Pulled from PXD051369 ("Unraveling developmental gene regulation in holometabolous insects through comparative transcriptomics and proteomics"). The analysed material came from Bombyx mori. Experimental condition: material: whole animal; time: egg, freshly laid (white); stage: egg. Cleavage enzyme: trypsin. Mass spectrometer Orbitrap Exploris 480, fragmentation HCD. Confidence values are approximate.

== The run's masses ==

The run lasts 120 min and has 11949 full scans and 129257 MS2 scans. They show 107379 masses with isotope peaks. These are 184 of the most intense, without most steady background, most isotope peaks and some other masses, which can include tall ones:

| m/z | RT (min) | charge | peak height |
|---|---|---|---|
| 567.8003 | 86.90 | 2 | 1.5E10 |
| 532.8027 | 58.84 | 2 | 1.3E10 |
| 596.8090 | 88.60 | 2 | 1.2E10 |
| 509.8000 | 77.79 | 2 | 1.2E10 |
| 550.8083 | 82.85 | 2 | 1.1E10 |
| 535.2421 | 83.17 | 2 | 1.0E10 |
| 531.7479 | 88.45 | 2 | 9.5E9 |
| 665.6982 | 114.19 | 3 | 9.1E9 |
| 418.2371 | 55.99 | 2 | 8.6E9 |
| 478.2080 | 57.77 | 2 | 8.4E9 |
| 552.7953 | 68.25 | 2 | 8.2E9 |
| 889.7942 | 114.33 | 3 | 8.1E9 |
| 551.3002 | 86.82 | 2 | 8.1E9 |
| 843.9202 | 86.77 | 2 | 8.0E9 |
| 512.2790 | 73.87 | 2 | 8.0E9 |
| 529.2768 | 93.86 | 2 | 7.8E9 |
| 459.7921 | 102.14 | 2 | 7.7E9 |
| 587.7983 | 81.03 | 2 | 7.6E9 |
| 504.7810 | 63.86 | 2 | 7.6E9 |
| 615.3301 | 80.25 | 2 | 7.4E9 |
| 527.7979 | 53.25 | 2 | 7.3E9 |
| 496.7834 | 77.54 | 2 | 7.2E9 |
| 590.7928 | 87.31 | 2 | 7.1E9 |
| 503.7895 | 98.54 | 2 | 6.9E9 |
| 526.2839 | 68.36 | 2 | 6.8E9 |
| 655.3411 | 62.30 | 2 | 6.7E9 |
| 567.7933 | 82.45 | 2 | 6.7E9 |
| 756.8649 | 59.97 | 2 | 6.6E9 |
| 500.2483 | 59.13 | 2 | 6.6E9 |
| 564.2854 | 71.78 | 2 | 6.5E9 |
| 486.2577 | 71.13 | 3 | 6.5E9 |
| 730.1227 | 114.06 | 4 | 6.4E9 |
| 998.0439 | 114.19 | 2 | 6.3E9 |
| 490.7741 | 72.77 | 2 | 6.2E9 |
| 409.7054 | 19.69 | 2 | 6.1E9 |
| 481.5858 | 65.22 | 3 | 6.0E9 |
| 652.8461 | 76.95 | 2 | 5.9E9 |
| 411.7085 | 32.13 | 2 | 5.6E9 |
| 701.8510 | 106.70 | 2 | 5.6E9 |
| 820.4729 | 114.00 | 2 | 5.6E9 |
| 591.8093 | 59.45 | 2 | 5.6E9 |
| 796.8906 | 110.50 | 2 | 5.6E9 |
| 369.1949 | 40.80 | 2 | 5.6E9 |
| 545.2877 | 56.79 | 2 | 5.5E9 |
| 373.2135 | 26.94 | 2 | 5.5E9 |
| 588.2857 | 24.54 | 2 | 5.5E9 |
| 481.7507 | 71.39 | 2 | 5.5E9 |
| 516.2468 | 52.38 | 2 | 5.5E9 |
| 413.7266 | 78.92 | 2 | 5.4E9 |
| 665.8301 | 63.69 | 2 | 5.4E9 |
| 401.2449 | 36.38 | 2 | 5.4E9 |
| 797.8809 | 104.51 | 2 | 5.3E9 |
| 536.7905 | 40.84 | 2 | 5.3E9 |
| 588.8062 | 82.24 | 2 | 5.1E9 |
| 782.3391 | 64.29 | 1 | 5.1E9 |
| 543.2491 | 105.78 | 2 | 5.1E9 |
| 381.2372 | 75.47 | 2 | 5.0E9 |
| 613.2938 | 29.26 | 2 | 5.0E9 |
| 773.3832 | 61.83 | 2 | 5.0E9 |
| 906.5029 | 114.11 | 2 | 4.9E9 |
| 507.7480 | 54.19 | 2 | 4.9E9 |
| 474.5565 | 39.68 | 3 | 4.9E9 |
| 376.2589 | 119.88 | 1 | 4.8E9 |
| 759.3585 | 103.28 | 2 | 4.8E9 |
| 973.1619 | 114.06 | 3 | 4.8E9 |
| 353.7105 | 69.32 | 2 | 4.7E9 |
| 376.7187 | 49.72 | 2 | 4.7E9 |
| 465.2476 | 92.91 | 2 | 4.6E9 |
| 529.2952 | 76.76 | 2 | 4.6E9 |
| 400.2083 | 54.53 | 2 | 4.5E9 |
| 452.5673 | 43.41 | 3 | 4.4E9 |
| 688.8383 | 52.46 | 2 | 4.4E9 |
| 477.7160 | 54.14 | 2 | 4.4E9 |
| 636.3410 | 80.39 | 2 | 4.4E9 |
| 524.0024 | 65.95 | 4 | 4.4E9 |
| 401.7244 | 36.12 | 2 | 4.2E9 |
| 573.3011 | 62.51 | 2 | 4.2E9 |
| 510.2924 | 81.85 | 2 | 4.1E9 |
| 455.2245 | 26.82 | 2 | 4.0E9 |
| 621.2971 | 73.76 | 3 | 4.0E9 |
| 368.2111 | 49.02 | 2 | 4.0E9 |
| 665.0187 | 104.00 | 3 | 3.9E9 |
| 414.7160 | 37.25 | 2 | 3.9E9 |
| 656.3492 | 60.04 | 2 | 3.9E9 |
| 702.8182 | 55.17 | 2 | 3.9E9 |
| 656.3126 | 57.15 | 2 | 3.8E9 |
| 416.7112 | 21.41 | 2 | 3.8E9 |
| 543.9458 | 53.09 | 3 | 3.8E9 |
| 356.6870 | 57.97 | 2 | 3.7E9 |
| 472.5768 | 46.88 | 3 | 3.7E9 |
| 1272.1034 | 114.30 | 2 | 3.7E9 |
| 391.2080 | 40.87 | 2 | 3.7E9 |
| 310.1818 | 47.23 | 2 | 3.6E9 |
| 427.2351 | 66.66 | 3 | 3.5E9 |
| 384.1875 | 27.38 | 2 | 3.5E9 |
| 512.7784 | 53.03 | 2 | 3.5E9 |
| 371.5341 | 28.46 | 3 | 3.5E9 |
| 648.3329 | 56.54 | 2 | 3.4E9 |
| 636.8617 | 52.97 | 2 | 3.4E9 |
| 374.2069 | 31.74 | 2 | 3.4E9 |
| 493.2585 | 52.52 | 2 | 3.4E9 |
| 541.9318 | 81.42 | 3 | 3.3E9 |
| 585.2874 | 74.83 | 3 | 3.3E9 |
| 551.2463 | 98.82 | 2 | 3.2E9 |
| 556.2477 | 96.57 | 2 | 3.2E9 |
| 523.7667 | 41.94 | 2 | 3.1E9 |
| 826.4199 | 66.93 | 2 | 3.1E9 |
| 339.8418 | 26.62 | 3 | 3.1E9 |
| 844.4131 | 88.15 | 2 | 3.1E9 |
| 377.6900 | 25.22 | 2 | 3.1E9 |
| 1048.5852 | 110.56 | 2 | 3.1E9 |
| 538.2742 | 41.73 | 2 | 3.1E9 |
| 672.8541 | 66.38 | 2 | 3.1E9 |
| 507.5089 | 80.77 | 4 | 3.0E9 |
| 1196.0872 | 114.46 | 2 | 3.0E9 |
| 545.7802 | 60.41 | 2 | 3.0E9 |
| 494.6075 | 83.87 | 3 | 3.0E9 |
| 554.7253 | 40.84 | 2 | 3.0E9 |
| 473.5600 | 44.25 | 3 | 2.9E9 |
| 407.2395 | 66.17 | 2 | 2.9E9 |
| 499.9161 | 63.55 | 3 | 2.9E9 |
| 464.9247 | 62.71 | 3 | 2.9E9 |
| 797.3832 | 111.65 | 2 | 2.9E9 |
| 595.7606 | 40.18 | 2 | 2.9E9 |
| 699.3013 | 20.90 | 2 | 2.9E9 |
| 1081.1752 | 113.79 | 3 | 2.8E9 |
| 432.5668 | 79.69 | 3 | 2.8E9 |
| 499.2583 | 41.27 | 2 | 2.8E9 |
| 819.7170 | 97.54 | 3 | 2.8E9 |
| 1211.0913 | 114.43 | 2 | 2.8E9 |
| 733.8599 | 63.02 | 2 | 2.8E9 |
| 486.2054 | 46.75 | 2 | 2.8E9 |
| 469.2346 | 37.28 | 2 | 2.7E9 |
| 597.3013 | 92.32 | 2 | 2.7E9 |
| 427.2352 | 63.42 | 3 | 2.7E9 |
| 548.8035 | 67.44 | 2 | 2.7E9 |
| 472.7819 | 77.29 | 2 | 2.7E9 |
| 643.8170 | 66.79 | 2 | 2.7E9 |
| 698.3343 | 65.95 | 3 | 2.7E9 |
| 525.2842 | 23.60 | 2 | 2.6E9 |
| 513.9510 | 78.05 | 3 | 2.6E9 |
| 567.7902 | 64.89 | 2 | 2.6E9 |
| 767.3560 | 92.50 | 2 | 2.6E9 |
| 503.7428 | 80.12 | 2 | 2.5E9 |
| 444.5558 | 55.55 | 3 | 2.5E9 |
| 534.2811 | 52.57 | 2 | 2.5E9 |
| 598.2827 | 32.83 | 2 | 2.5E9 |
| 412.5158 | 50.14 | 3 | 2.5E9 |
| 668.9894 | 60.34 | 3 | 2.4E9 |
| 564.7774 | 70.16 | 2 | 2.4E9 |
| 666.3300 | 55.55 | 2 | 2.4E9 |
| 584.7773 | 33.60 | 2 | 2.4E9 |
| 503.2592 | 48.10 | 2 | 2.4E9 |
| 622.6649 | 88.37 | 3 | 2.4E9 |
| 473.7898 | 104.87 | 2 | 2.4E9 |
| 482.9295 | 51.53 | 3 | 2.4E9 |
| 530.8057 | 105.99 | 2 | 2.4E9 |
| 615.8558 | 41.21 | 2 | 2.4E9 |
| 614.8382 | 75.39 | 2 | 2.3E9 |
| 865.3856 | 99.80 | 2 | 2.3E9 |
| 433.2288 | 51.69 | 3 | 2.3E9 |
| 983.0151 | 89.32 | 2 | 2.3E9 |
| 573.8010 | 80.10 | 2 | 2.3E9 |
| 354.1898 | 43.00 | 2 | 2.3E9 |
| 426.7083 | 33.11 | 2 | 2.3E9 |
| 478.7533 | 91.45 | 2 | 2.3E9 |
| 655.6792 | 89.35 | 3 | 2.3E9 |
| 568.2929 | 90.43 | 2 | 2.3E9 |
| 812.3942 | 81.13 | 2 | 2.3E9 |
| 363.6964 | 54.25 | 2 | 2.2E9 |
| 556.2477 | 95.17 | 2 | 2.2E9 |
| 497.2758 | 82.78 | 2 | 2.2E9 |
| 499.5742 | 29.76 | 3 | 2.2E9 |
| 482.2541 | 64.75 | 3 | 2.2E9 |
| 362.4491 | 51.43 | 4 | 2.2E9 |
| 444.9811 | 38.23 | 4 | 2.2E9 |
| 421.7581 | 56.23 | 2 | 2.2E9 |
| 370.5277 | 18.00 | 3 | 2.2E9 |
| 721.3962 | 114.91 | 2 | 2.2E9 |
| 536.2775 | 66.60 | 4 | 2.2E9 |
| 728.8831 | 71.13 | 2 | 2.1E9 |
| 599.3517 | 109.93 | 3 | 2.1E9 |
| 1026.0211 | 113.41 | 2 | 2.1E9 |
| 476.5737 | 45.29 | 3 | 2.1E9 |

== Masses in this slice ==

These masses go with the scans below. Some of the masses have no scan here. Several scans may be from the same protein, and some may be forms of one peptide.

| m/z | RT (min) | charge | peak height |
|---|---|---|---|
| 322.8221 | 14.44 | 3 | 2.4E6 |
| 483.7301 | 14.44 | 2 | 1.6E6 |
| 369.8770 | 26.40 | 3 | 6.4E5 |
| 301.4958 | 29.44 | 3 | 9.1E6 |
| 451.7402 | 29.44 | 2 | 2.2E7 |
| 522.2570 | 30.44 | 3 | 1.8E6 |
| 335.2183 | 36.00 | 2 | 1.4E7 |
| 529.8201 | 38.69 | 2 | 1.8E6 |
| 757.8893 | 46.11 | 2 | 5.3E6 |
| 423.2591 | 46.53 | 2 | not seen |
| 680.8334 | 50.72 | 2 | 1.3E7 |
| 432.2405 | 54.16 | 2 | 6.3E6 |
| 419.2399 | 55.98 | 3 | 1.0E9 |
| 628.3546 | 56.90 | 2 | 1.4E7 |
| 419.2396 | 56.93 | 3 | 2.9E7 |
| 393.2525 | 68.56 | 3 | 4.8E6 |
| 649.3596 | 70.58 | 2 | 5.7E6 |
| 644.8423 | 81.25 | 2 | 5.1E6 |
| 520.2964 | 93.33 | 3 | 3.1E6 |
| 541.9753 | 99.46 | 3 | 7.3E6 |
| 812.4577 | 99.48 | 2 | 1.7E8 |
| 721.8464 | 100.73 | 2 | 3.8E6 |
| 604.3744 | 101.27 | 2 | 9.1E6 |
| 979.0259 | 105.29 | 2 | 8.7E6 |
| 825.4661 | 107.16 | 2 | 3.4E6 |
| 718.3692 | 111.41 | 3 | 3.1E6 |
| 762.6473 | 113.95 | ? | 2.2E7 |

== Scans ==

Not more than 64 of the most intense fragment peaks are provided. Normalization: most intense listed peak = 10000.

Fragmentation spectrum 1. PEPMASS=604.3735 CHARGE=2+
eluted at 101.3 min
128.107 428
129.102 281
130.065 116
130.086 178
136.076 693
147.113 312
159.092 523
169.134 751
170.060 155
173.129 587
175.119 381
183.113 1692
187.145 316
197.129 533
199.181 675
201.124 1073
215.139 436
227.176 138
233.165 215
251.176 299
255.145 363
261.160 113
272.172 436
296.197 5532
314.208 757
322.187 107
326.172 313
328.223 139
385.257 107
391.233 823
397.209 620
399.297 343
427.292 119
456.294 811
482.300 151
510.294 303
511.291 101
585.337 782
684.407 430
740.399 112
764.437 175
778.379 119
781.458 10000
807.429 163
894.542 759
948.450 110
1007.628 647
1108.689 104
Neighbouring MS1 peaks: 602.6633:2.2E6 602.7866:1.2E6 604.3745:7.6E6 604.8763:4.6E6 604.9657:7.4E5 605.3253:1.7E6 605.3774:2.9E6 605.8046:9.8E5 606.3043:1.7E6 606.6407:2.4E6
Top candidate: VTLIPVEALPR (99%)
Ions assigned: 169.134 is internal PV-CO, 173.129 is a2+, 175.119 is y1+, 183.113 is b2-H2O+, 187.145 is internal TL-CO, 197.129 is internal PV, 199.181 is internal LI-CO, 201.124 is b2+, 215.139 is internal TL, 227.176 is internal LI, 255.145 is y2-NH3+, 272.172 is y2+, 296.197 is b3-H2O+, 314.208 is b3+, 326.172 is internal PVE, 328.223 is internal TLI, 385.257 is y3+, 391.233 is y7++, 397.209 is internal PVEA, 399.297 is a4+, 427.292 is b4+, 456.294 is y4+, 510.294 is internal PVEAL, 585.337 is y5+, 684.407 is y6+, 764.437 is y7-NH3+, 781.458 is y7+, 894.542 is y8+, 1007.628 is y9+

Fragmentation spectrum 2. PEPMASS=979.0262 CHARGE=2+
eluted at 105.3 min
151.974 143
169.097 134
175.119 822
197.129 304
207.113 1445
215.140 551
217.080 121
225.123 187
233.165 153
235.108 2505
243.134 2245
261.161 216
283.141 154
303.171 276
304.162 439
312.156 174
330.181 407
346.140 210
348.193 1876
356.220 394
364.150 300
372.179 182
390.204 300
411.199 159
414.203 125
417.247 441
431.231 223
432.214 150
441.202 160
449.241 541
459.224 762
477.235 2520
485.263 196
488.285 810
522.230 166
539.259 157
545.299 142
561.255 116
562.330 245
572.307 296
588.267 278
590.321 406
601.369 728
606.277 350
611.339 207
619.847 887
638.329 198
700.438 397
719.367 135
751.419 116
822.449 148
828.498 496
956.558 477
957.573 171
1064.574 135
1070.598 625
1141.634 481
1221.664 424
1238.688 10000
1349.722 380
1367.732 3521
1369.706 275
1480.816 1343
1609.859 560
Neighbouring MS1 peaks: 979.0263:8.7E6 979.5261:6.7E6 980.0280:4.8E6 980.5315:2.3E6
Top candidate: SFLEIEPANQQVLALER (99%)
Ions assigned: 169.097 is internal PA, 175.119 is y1+, 207.113 is a2+, 215.140 is internal LE-CO, 225.123 is internal LE-H2O, 233.165 is internal FL-CO, 235.108 is b2+, 243.134 is internal LE, 261.161 is internal FL, 283.141 is internal PAN, 304.162 is y2+, 330.181 is b3-H2O+, 348.193 is b3+, 356.220 is internal LEI, 372.179 is internal EIE, 390.204 is internal FLE, 411.199 is internal PANQ, 417.247 is y3+, 449.241 is a4+, 459.224 is b4-H2O+, 477.235 is b4+, 485.263 is internal LEIE, 488.285 is y4+, 539.259 is internal PANQQ, 572.307 is b5-H2O+, 590.321 is b5+, 601.369 is y5+, 611.339 is y11-NH3++, 619.847 is y11++, 638.329 is internal PANQQV, 700.438 is y6+, 719.367 is b6+, 828.498 is y7+, 956.558 is y8+, 1070.598 is y9+, 1141.634 is y10+, 1221.664 is y11-NH3+, 1238.688 is y11+, 1349.722 is y12-H2O+, 1367.732 is y12+, 1480.816 is y13+, 1609.859 is y14+

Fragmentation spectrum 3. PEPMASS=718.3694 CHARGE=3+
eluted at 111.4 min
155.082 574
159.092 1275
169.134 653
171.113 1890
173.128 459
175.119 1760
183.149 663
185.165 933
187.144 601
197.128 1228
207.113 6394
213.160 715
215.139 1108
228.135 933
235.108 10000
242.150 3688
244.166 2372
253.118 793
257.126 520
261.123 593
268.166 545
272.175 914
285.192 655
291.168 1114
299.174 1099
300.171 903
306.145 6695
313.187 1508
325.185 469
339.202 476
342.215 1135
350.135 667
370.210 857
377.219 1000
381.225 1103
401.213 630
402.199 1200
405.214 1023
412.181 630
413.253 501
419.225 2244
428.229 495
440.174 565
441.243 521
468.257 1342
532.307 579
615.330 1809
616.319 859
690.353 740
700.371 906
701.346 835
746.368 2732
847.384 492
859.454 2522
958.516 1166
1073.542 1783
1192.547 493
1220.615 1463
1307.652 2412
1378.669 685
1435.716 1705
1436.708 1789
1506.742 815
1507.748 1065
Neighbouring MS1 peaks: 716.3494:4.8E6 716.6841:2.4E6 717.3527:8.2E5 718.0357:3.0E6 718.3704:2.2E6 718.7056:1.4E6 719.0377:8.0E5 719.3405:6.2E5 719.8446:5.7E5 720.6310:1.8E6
Top candidate: YAAVAGLAGASFDVLMFSHPK with an M+1 precursor (99%)
Ions assigned: 171.113 is internal AV, 185.165 is internal VL-CO, 207.113 is a2+, 213.160 is internal VL, 228.135 is internal VAG, 235.108 is b2+, 242.150 is internal AAV, 244.166 is y2+, 299.174 is internal AVAG, 306.145 is b3+, 313.187 is internal AAVA, 350.135 is internal SFD, 377.219 is a4+, 381.225 is y3+, 405.214 is b4+, 468.257 is y4+, 615.330 is y5+, 616.319 is y18+++, 746.368 is y6+, 859.454 is y7+, 958.516 is y8+, 1073.542 is y9+, 1220.615 is y10+, 1307.652 is y11+, 1435.716 is y13+, 1436.708 is y13+ M+1, 1506.742 is y14+, 1507.748 is y14+ M+1

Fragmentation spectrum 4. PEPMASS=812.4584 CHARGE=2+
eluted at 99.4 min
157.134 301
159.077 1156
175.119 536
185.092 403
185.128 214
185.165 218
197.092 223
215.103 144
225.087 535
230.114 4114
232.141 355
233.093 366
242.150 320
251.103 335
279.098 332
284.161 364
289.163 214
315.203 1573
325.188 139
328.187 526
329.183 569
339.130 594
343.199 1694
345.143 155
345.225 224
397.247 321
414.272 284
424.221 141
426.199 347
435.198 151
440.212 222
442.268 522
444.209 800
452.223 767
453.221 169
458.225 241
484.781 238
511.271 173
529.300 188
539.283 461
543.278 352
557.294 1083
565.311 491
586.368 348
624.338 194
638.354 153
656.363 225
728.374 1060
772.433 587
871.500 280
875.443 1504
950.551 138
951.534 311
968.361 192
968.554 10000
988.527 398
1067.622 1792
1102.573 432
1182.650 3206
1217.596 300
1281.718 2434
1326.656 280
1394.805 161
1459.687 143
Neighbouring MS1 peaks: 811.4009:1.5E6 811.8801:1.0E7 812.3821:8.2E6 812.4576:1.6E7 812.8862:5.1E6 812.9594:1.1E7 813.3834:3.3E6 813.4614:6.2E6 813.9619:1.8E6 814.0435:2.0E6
Top candidate: TGAIVDVPVGEQILGR (99%)
Ions assigned: 157.134 is internal AI-CO, 159.077 is b2+, 175.119 is y1+, 185.128 is internal AI, 215.103 is internal VD, 230.114 is b3+, 232.141 is y2+, 242.150 is internal QI, 315.203 is a4+, 325.188 is b4-H2O+, 328.187 is internal IVD, 343.199 is b4+, 345.225 is y3+, 414.272 is a5+, 442.268 is b5+, 484.781 is y9++, 529.300 is a6+, 539.283 is b6-H2O+, 557.294 is b6+, 586.368 is y5+, 624.338 is internal PVGEQI, 638.354 is b7-H2O+, 656.363 is b7+, 772.433 is y7+, 871.500 is y8+, 950.551 is y9-H2O+, 951.534 is y9-NH3+, 968.554 is y9+, 1067.622 is y10+, 1182.650 is y11+, 1281.718 is y12+, 1394.805 is y13+

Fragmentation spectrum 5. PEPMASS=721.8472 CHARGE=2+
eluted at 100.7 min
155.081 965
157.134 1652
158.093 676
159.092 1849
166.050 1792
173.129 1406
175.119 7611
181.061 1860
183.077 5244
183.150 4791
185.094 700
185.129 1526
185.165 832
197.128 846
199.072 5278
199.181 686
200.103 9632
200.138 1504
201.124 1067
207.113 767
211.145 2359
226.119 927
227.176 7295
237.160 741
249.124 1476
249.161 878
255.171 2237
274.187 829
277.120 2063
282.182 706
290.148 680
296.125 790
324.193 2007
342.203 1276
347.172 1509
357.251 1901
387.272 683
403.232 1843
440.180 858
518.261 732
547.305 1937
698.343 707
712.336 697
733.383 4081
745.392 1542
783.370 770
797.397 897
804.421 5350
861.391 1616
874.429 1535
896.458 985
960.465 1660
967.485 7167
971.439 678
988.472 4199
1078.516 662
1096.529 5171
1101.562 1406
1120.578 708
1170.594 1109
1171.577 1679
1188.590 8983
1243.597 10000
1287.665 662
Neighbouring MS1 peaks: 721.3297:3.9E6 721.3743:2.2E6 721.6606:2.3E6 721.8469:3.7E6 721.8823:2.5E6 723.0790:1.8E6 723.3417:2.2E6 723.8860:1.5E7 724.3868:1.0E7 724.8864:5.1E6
Top candidate: AQFEYAWC[Carbamidomethyl]LVR (99%)
Ions assigned: 158.093 is y1-NH3+, 159.092 is imm. W, 175.119 is y1+, 183.077 is b2-NH3+, 200.103 is b2+, 249.124 is internal FE-CO, 274.187 is y2+, 277.120 is internal FE, 347.172 is b3+, 387.272 is y3+, 440.180 is internal FEY, 547.305 is y4+, 733.383 is y5+, 804.421 is y6+, 967.485 is y7+, 1078.516 is y8-H2O+, 1096.529 is y8+, 1243.597 is y9+

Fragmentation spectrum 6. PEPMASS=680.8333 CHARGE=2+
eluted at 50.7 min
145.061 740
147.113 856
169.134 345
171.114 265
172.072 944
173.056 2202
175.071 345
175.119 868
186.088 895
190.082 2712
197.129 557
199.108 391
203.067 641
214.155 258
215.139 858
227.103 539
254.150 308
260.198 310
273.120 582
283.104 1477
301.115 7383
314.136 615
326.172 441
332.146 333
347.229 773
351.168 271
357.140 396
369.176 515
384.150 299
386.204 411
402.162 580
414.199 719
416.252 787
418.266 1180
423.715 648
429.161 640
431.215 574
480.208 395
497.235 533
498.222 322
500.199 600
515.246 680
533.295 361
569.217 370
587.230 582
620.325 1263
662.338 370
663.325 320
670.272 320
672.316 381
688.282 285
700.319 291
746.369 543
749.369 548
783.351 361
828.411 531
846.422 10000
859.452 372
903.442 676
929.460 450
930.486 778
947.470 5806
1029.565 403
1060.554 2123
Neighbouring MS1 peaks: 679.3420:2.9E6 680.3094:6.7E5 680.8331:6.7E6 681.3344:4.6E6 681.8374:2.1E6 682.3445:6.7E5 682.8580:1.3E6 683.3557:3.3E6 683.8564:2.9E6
Top candidate: DGQITPESDASLK (99%)
Ions assigned: 145.061 is a2+, 147.113 is y1+, 171.114 is internal TP-CO, 173.056 is b2+, 175.071 is internal SD-CO, 186.088 is internal GQ, 197.129 is internal IT-H2O, 199.108 is internal TP, 203.067 is internal SD, 215.139 is internal IT, 227.103 is internal PE, 260.198 is y2+, 273.120 is a3+, 283.104 is b3-H2O+, 301.115 is b3+, 314.136 is internal PES, 347.229 is y3+, 386.204 is a4+, 414.199 is b4+, 418.266 is y4+, 423.715 is y8++, 429.161 is internal PESD, 497.235 is b5-H2O+, 498.222 is b5-NH3+, 500.199 is internal PESDA, 515.246 is b5+, 533.295 is y5+, 587.230 is internal PESDAS, 620.325 is y6+, 672.316 is p-NH3++, 749.369 is y7+, 828.411 is y8-H2O+, 846.422 is y8+, 929.460 is y9-H2O+, 947.470 is y9+, 1060.554 is y10+

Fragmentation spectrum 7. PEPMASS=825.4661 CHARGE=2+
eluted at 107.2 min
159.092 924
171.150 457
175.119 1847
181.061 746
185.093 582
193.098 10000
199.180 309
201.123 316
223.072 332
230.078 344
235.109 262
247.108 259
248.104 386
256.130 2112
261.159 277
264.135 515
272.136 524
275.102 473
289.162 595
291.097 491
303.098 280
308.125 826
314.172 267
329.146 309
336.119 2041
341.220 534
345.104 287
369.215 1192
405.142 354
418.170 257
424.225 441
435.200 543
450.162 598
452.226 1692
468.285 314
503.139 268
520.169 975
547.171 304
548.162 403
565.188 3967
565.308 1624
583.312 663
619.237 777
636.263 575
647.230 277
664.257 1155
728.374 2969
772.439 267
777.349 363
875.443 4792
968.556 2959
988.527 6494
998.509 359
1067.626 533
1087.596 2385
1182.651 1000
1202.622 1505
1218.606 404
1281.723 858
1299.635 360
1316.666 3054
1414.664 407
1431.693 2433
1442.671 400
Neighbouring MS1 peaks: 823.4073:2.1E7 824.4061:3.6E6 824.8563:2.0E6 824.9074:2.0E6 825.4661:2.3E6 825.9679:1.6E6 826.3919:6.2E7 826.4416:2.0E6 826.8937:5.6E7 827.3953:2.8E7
Against scan 4, this peptide measures about 26.02 Da heavier. Recurring here: scan 4's y1+, y7+, y9+, y10+, y11+ and y12+. Shifted by that mass: that scan's b2+ to 185.093, b3+ to 256.130, b4+ to 369.215, b5+ to 468.285, b6+ to 583.312.
Top candidate: [Delta:H(2)C(2)]-TGAIVDVPVGEQILGR (85%)
Ions assigned: 175.119 is y1+, 185.093 is b2+, 256.130 is b3+, 341.220 is a4+, 369.215 is b4+, 468.285 is b5+, 583.312 is b6+, 772.439 is y7+, 968.556 is y9+, 1067.626 is y10+, 1182.651 is y11+, 1281.723 is y12+

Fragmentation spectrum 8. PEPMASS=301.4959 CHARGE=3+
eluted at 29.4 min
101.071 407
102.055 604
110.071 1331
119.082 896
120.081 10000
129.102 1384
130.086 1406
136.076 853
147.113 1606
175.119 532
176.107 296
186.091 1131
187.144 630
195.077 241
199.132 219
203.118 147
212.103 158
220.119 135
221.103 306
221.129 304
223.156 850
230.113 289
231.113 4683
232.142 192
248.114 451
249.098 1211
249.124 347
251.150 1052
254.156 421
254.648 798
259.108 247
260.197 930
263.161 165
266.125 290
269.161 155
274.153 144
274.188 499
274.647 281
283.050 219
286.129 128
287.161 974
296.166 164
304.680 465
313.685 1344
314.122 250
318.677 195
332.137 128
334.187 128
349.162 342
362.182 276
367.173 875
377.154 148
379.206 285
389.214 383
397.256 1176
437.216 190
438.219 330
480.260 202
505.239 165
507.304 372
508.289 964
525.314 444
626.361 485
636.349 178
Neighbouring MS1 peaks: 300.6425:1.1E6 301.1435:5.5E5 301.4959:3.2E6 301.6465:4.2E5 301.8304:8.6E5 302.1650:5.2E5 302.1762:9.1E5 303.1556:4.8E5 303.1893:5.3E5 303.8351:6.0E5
Top candidate: EFTQHIK (99%)
Ions assigned: 101.071 is imm. Q, 102.055 is a1+, 110.071 is imm. H, 120.081 is imm. F, 129.102 is y1-H2O+, 130.086 is y1-NH3+, 147.113 is y1+, 199.132 is y3++, 212.103 is internal TQ-H2O, 223.156 is internal HI-CO, 230.113 is internal TQ, 249.124 is a2+, 251.150 is internal HI, 254.648 is y4-NH3++, 259.108 is b2-H2O+, 260.197 is y2+, 263.161 is y4++, 266.125 is internal QH, 304.680 is y5-H2O++, 313.685 is y5++, 349.162 is internal TQH-H2O, 367.173 is internal TQH, 379.206 is internal QHI, 397.256 is y3+, 480.260 is internal TQHI, 507.304 is y4-H2O+, 508.289 is y4-NH3+, 525.314 is y4+, 626.361 is y5+

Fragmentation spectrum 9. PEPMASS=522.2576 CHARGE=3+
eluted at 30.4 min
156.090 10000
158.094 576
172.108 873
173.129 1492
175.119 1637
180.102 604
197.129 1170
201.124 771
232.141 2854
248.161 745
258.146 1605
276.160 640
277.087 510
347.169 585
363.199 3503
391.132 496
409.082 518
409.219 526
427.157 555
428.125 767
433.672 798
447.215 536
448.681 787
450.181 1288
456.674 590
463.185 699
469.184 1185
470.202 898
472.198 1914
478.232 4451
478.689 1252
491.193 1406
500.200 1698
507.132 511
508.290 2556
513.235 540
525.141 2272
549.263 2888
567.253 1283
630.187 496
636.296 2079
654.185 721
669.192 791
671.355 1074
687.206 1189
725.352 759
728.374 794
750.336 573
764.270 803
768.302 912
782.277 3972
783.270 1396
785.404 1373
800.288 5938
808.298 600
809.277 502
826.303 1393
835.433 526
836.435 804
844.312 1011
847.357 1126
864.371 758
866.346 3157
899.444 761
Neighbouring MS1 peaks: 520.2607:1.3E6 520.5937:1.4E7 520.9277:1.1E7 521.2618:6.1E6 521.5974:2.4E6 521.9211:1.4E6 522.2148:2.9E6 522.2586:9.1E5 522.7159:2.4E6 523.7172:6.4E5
Top candidate: none found

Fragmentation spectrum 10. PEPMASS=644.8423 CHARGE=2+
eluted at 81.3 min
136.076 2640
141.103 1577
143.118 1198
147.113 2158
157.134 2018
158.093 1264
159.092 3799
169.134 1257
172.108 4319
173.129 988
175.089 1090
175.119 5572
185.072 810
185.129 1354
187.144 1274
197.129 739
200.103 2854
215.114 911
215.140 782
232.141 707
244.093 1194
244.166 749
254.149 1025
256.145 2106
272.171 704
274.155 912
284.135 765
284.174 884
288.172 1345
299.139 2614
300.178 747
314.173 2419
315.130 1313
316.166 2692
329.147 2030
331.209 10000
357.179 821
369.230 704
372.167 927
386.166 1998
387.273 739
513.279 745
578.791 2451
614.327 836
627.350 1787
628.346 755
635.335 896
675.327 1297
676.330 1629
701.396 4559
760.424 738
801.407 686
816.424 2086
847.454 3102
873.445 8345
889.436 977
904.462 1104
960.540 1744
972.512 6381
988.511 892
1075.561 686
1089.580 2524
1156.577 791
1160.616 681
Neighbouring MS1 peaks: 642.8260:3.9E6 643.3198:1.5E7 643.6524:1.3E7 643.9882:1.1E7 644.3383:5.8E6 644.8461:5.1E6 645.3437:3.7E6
Top candidate: [Carbamidomethyl]-AAEISTILEER (85%)
Ions assigned: 158.093 is y1-NH3+, 172.108 is a2+, 175.119 is y1+, 200.103 is b2+, 314.173 is internal AEI, 329.147 is b3+, 760.424 is y6+, 847.454 is y7+, 960.540 is y8+, 1089.580 is y9+, 1160.616 is y10+

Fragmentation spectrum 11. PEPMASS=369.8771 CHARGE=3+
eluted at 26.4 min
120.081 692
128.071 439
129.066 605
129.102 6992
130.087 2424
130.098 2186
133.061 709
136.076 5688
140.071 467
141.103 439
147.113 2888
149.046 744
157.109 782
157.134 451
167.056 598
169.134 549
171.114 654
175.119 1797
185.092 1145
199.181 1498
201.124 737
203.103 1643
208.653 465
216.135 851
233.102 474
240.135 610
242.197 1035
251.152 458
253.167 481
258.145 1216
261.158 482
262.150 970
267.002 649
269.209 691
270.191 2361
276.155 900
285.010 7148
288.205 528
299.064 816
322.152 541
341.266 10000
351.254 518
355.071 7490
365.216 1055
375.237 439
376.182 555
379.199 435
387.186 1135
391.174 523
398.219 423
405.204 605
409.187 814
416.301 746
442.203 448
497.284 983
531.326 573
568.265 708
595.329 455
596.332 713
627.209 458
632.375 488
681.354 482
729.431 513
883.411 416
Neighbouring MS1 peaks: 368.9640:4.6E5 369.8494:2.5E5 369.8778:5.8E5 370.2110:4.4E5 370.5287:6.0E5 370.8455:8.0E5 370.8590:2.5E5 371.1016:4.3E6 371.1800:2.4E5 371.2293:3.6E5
Top candidate: SKYPTDIRK (99%)
Ions assigned: 129.102 is y1-H2O+, 130.087 is y1-NH3+, 136.076 is imm. Y, 147.113 is y1+, 208.653 is y3++, 216.135 is b2+, 365.216 is y6++, 379.199 is b3+, 416.301 is y3+, 531.326 is y4+, 632.375 is y5+, 729.431 is y6+

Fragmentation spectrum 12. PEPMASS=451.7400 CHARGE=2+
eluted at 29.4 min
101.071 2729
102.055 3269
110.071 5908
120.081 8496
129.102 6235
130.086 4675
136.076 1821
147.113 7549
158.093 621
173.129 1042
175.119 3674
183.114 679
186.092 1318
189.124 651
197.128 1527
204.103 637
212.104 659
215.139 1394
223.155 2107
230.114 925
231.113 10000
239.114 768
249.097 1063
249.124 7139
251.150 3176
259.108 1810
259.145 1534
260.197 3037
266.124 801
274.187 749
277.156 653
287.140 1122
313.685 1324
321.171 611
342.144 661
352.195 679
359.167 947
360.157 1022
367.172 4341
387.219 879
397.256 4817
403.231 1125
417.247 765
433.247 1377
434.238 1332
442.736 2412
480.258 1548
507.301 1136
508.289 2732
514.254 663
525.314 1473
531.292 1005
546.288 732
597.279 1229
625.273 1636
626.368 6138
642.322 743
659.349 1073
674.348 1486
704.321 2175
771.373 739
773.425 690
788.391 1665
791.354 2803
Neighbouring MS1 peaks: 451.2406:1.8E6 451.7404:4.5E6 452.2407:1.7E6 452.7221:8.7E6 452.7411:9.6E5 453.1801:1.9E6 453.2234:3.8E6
Same neutral mass as scan 8, at another charge and at about the same time. Shared peaks include that scan's y1+, y2+, y3+, y4+, y5+ and y5++.
Top candidate: EFTQHIK (99%)
Ions assigned: 101.071 is imm. Q, 102.055 is a1+, 110.071 is imm. H, 120.081 is imm. F, 129.102 is y1-H2O+, 130.086 is y1-NH3+, 147.113 is y1+, 212.104 is internal TQ-H2O, 223.155 is internal HI-CO, 230.114 is internal TQ, 249.124 is a2+, 251.150 is internal HI, 259.108 is b2-H2O+, 260.197 is y2+, 266.124 is internal QH, 313.685 is y5++, 360.157 is b3-H2O+, 367.172 is internal TQH, 387.219 is y6++, 397.256 is y3+, 442.736 is p-H2O++, 480.258 is internal TQHI, 507.301 is y4-H2O+, 508.289 is y4-NH3+, 525.314 is y4+, 625.273 is b5-H2O+, 626.368 is y5+, 773.425 is y6+

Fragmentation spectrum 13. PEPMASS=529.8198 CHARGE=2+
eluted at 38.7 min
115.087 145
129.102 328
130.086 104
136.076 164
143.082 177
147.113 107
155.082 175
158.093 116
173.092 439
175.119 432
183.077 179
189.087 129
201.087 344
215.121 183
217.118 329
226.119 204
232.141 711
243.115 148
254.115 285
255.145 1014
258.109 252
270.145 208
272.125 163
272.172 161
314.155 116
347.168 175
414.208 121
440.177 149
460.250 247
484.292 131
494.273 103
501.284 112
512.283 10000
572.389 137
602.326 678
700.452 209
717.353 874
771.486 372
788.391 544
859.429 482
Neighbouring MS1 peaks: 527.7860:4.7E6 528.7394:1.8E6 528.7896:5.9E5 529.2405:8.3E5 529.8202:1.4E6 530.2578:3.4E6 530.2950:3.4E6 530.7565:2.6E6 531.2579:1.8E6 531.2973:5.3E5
Top candidate: STVAQIVK[Carbamidomethyl]R (40%)
Ions assigned: 158.093 is y1-NH3+, 175.119 is y1+, 189.087 is b2+, 270.145 is b3-H2O+, 572.389 is y4+, 700.452 is y5+, 771.486 is y6+

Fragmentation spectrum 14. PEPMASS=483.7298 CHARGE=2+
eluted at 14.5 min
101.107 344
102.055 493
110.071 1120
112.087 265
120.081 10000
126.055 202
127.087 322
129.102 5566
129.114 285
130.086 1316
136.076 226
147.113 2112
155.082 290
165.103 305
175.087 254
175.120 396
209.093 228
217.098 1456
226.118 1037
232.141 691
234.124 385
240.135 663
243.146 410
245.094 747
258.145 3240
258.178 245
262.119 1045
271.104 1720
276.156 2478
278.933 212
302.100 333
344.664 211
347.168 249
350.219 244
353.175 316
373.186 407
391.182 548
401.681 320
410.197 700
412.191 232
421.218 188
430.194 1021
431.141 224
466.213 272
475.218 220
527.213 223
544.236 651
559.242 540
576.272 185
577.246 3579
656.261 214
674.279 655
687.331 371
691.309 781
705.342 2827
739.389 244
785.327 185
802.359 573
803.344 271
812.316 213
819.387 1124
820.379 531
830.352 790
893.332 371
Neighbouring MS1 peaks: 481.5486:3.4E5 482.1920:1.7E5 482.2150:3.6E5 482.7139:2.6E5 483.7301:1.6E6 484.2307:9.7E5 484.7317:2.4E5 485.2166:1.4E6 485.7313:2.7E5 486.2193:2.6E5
Top candidate: FNKGEDEK (99%)
Ions assigned: 101.107 is imm. K, 102.055 is imm. E, 120.081 is imm. F, 129.102 is y1-H2O+, 130.086 is y1-NH3+, 147.113 is y1+, 234.124 is a2+, 243.146 is internal NK, 245.094 is b2-NH3+, 258.145 is y2-H2O+, 262.119 is b2+, 276.156 is y2+, 302.100 is internal GED, 344.664 is y6-NH3++, 353.175 is y6++, 373.186 is b3-NH3+, 391.182 is y3+, 401.681 is y7-NH3++, 410.197 is y7++, 430.194 is internal KGED, 431.141 is internal GEDE, 475.218 is p-NH3++, 577.246 is y5+, 674.279 is b6-NH3+, 687.331 is y6-H2O+, 691.309 is b6+, 705.342 is y6+, 802.359 is y7-NH3+, 819.387 is y7+

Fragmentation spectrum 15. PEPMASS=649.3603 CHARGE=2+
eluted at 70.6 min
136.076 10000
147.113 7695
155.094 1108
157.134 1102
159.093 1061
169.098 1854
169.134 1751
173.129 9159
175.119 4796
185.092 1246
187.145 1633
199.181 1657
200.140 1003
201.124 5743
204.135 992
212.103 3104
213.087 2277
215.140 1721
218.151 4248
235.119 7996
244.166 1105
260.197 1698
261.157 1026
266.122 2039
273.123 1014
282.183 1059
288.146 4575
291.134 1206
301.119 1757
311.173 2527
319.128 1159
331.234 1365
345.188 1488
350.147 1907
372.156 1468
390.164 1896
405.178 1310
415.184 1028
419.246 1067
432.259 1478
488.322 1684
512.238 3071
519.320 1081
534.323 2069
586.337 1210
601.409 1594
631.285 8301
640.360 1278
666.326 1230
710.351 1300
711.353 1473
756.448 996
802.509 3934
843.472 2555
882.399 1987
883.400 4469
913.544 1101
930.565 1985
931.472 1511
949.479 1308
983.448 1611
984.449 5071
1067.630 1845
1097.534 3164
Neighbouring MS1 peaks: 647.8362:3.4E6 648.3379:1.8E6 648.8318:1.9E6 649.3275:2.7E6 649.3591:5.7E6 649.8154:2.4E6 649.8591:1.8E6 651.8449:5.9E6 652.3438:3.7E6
Top candidate: [Acetyl]-TSHQGLLSTIAK (80%)
Ions assigned: 147.113 is y1+, 200.140 is y2-H2O+, 201.124 is y2-NH3+, 213.087 is b2-H2O+, 218.151 is y2+, 331.234 is y3+, 350.147 is b3-H2O+, 519.320 is y5+, 534.323 is y10++, 640.360 is p-H2O++, 666.326 is b6+, 802.509 is y8+, 913.544 is y9-NH3+, 930.565 is y9+, 949.479 is b9-H2O+, 1067.630 is y10+

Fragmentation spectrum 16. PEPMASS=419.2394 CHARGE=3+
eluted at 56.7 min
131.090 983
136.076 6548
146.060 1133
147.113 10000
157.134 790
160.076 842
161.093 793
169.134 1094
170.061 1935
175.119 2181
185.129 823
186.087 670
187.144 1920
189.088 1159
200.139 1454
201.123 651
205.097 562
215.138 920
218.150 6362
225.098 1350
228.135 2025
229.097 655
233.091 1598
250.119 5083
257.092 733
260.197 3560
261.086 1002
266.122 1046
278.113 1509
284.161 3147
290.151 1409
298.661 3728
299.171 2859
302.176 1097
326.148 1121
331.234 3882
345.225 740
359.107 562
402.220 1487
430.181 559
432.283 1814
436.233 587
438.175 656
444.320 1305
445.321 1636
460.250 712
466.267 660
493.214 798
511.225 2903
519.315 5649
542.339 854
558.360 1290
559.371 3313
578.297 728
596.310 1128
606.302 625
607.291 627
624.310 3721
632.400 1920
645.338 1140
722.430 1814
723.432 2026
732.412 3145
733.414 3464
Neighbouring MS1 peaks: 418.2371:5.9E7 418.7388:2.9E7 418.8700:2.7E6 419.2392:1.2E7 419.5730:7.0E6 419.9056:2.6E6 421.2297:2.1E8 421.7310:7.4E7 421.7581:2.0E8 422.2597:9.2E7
Top candidate: TSHQGLLSTIAK (99%)
Ions assigned: 147.113 is y1+, 161.093 is a2+, 189.088 is b2+, 200.139 is y2-H2O+, 201.123 is y2-NH3+, 218.150 is y2+, 299.171 is internal QGL, 326.148 is b3+, 331.234 is y3+, 432.283 is y4+, 436.233 is internal HQGL, 493.214 is b5-H2O+, 511.225 is b5+, 519.315 is y5+, 606.302 is b6-H2O+, 607.291 is b6-NH3+, 624.310 is b6+, 632.400 is y6+

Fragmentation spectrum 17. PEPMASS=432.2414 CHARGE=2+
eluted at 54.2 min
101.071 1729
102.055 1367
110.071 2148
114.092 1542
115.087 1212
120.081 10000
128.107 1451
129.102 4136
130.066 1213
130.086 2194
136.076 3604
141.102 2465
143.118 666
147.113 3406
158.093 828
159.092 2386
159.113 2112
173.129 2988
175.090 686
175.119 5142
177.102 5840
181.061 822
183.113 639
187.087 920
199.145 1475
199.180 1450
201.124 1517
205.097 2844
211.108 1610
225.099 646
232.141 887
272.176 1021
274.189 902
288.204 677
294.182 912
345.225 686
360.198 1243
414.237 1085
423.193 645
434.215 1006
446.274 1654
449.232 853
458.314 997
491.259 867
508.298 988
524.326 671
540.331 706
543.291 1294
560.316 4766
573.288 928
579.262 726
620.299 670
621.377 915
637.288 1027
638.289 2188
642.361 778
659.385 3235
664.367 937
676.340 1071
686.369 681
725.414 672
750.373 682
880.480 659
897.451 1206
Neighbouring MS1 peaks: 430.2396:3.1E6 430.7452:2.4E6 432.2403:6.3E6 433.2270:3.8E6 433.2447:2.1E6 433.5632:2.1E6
Top candidate: GFVNTIGR (99%)
Ions assigned: 120.081 is imm. F, 158.093 is y1-NH3+, 175.119 is y1+, 177.102 is a2+, 187.087 is b2-H2O+, 205.097 is b2+, 232.141 is y2+, 345.225 is y3+, 446.274 is y4+, 543.291 is y5-NH3+, 560.316 is y5+, 642.361 is y6-NH3+, 659.385 is y6+

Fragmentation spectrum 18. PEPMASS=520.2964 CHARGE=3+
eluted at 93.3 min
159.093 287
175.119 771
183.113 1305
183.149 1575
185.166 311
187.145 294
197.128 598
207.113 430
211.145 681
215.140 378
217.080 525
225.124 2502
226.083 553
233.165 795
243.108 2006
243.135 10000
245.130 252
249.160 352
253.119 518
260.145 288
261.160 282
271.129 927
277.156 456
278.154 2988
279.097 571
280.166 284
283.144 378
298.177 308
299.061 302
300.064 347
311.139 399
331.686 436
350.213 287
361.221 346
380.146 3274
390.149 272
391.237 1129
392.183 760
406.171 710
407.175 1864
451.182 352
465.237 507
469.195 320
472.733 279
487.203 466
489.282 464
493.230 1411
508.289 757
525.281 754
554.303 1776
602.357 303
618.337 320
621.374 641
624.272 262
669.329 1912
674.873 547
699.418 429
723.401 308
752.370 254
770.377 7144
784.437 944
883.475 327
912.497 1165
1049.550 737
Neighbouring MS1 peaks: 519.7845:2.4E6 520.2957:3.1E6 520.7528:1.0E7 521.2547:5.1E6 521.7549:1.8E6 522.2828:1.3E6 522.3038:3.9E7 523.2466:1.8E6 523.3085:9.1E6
Top candidate: IPLSVHQYLFSVR (99%)
Ions assigned: 175.119 is y1+, 183.149 is a2+, 211.145 is b2+, 361.221 is y3+, 508.289 is y4+, 525.281 is y8++, 618.337 is y10++, 621.374 is y5+, 674.873 is y11++, 723.401 is y12++, 784.437 is y6+, 912.497 is y7+, 1049.550 is y8+

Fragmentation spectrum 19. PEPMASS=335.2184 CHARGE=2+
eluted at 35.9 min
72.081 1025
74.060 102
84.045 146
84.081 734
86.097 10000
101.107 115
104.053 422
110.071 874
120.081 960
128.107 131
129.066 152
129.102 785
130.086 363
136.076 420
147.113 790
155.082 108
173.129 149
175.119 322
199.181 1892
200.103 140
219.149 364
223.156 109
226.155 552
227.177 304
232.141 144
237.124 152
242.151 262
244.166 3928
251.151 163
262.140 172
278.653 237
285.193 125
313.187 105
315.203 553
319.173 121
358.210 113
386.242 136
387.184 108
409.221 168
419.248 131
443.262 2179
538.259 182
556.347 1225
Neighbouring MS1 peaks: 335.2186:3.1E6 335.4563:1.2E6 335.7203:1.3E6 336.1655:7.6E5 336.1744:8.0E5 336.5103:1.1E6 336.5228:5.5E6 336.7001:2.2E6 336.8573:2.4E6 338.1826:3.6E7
Top candidate: ILGAAPK (98%)
Ions assigned: 84.081 is imm. K-NH3, 86.097 is imm. L/I, 101.107 is imm. K, 129.066 is internal GA, 129.102 is y1-H2O+, 130.086 is y1-NH3+, 147.113 is y1+, 199.181 is a2+, 200.103 is internal GAA, 226.155 is y2-H2O+, 227.177 is b2+, 242.151 is internal LGA, 244.166 is y2+, 313.187 is internal LGAA, 315.203 is y3+, 386.242 is y4+, 443.262 is y5+, 556.347 is y6+

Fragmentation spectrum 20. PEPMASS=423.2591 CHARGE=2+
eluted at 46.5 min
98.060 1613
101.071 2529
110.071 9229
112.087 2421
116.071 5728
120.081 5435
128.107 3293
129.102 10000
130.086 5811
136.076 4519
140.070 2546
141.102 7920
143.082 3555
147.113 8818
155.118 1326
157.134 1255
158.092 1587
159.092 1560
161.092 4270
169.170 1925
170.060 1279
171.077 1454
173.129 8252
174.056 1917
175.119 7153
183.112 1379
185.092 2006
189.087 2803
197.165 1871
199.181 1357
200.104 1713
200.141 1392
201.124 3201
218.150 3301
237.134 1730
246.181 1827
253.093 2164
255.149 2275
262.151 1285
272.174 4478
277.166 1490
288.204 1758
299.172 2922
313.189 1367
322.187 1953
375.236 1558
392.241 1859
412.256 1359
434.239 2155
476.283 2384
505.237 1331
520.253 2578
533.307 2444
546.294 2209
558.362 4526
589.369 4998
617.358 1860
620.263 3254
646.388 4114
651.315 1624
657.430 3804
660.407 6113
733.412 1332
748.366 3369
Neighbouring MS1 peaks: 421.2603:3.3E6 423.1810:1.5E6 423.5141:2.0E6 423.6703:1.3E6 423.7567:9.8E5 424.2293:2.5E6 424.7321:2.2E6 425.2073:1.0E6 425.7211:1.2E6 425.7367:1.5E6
Top candidate: STVAQIVK (95%)
Ions assigned: 101.071 is imm. Q, 129.102 is y1-H2O+, 130.086 is y1-NH3+, 147.113 is y1+, 161.092 is a2+, 171.077 is b2-H2O+, 189.087 is b2+, 246.181 is y2+, 558.362 is y5+, 657.430 is y6+

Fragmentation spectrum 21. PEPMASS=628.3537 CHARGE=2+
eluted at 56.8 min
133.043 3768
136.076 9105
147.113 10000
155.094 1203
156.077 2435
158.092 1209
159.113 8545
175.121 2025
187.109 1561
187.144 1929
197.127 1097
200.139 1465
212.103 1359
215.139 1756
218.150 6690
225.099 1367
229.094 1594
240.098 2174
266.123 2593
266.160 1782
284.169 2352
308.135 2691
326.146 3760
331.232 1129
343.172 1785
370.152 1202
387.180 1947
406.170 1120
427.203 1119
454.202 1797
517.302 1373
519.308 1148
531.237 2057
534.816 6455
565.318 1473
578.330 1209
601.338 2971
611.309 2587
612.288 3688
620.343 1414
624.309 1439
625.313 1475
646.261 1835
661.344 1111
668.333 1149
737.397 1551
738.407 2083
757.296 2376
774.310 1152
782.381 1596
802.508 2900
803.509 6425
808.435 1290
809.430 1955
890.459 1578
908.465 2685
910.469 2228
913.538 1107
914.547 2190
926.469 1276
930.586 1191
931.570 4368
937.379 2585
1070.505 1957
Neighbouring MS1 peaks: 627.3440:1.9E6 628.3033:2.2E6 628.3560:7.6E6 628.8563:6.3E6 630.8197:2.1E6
The same neutral mass as scan 16, in a different charge state and at about the same time. Shared peaks include that scan's b3+, b6+, y1+, y2+, y3+ and y5+.
Top candidate: TSHQGLLSTIAK (99%)
Ions assigned: 147.113 is y1+, 200.139 is y2-H2O+, 218.150 is y2+, 308.135 is b3-H2O+, 326.146 is b3+, 331.232 is y3+, 454.202 is b4+, 519.308 is y5+, 624.309 is b6+, 737.397 is b7+, 802.508 is y8+, 908.465 is b9-NH3+, 913.538 is y9-NH3+

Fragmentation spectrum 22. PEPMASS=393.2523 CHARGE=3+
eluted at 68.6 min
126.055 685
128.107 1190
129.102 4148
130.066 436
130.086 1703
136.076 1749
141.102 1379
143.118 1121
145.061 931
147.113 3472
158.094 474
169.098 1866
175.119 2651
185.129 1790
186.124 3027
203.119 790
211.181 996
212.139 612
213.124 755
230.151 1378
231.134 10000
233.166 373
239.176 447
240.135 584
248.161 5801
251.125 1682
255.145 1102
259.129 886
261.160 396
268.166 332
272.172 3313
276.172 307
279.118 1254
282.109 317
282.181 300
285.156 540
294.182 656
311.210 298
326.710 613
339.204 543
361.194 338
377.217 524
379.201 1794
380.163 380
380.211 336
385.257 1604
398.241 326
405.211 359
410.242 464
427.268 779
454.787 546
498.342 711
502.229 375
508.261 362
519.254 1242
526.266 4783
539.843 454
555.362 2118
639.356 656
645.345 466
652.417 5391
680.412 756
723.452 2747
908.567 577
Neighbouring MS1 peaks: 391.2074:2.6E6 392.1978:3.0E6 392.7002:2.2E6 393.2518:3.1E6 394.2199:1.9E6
Top candidate: VGIK[Carbamidomethyl]APGIIPR (90%)
Ions assigned: 129.102 is a2+, 158.094 is y1-NH3+, 175.119 is y1+, 255.145 is y2-NH3+, 268.166 is internal PGI, 272.172 is y2+, 326.710 is y6++, 339.204 is internal APGI, 385.257 is y3+, 427.268 is internal GIK[Carbamidomethyl]A, 454.787 is y8++, 498.342 is y4+, 539.843 is y10++, 555.362 is y5+, 652.417 is y6+, 680.412 is b7+, 723.452 is y7+, 908.567 is y8+

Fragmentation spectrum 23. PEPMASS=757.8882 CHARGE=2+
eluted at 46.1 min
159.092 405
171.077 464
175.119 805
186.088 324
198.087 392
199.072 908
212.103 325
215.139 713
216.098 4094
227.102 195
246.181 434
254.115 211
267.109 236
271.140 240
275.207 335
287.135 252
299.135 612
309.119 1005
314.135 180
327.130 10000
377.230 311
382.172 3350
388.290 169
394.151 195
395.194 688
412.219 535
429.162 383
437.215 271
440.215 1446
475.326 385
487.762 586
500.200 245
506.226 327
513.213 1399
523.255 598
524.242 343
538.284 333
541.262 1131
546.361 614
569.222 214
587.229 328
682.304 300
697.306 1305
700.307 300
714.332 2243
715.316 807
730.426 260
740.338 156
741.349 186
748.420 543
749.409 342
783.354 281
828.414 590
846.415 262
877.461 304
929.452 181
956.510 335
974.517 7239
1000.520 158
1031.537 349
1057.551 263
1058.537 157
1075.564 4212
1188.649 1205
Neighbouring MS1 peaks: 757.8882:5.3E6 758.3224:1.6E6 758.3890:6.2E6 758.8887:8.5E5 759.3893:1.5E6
Top candidate: [Delta:H(2)C(2)]-DGQITPESDASLKK (85%)
Ions assigned: 171.077 is a2+, 186.088 is internal GQ, 199.072 is b2+, 215.139 is internal IT, 227.102 is internal PE, 275.207 is y2+, 299.135 is a3+, 309.119 is b3-H2O+, 314.135 is internal PES, 327.130 is b3+, 388.290 is y3+, 412.219 is a4+, 429.162 is internal PESD, 440.215 is b4+, 475.326 is y4+, 487.762 is y9++, 500.200 is internal PESDA, 523.255 is b5-H2O+, 538.284 is y10++, 541.262 is b5+, 546.361 is y5+, 587.229 is internal PESDAS, 748.420 is y7+, 877.461 is y8+, 956.510 is y9-H2O+, 974.517 is y9+, 1057.551 is y10-H2O+, 1058.537 is y10-NH3+, 1075.564 is y10+, 1188.649 is y11+

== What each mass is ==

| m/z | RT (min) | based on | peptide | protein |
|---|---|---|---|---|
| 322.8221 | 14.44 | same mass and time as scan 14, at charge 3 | FNKGEDEK | ATP synthase subunit alpha (Q2F5T3) |
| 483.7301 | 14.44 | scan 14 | FNKGEDEK | ATP synthase subunit alpha (Q2F5T3) |
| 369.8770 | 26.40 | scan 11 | SKYPTDIRK | Mitochondrial fission 1 protein (A0A8R2ALT6) |
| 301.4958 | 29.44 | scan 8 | EFTQHIK | ATP synthase subunit alpha (Q2F5T3) |
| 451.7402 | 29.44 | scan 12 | EFTQHIK | ATP synthase subunit alpha (Q2F5T3) |
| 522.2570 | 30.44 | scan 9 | unknown | - |
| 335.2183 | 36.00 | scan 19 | ILGAAPK | ATP synthase subunit alpha (Q2F5T3) |
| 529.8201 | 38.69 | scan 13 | STVAQIVK[Carbamidomethyl]R (only a guess) | ATP synthase subunit alpha (Q2F5T3), if the peptide is right |
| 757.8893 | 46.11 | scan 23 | [Delta:H(2)C(2)]-DGQITPESDASLKK | ATP synthase subunit alpha (Q2F5T3) |
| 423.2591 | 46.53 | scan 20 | STVAQIVK | ATP synthase subunit alpha (Q2F5T3) |
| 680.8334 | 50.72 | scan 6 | DGQITPESDASLK | ATP synthase subunit alpha (Q2F5T3) |
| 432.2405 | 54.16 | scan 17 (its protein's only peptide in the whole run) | GFVNTIGR | NADH dehydrogenase [ubiquinone] 1 alpha subcomplex subunit 11 (A0A8R2M3Z5) (rests on one peptide) |
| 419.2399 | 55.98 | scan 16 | TSHQGLLSTIAK | ATP synthase subunit alpha (Q2F5T3) |
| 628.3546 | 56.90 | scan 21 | TSHQGLLSTIAK | ATP synthase subunit alpha (Q2F5T3) |
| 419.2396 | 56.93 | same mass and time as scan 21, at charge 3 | TSHQGLLSTIAK | ATP synthase subunit alpha (Q2F5T3) |
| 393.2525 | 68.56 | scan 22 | VGIK[Carbamidomethyl]APGIIPR | ATP synthase subunit alpha (Q2F5T3) |
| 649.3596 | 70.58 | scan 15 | [Acetyl]-TSHQGLLSTIAK (uncertain) | ATP synthase subunit alpha (Q2F5T3), if the peptide is right |
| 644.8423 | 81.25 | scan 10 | [Carbamidomethyl]-AAEISTILEER | ATP synthase subunit alpha (Q2F5T3) |
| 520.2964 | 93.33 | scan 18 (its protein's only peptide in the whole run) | IPLSVHQYLFSVR | NudC domain-containing protein 1 (A0A8R2AMK7) (rests on one peptide) |
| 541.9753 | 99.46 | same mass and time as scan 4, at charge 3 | TGAIVDVPVGEQILGR | ATP synthase subunit alpha (Q2F5T3) |
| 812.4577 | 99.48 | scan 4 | TGAIVDVPVGEQILGR | ATP synthase subunit alpha (Q2F5T3) |
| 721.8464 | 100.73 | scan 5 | AQFEYAWC[Carbamidomethyl]LVR | Mitochondrial fission 1 protein (A0A8R2ALT6) |
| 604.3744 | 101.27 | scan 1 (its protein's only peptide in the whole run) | VTLIPVEALPR | Adenosine kinase (Q2F635) (rests on one peptide) |
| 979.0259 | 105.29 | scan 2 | SFLEIEPANQQVLALER | Mitochondrial fission 1 protein (A0A8R2ALT6) |
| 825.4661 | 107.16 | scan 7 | [Delta:H(2)C(2)]-TGAIVDVPVGEQILGR | ATP synthase subunit alpha (Q2F5T3) |
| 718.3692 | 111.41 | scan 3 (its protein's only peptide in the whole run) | YAAVAGLAGASFDVLMFSHPK with an M+1 precursor | NADH dehydrogenase [ubiquinone] 1 alpha subcomplex subunit 11 (A0A8R2M3Z5) (rests on one peptide) |
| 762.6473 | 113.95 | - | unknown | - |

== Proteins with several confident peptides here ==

- Scans 2, 5 and 11: 3 peptides of Mitochondrial fission 1 protein (101738081, A0A8R2ALT6). These scans cover residues 34-53 and 95-111 of its 149 residues.
- Scans 3 and 17: 2 peptides of NADH dehydrogenase [ubiquinone] 1 alpha subcomplex subunit 11 (A0A8R2M3Z5). These scans cover residues 28-56 of its 171 residues.
- Scans 4, 6, 7, 8, 10, 12, 14, 16, 19, 20, 21, 22 and 23: 10 peptides of ATP synthase subunit alpha (692926, Q2F5T3). These scans cover residues 46-63, 132-147, 170-180, 230-237, 252-259 and 508-540 of its 553 residues. Scans 13 and 15 may belong here too.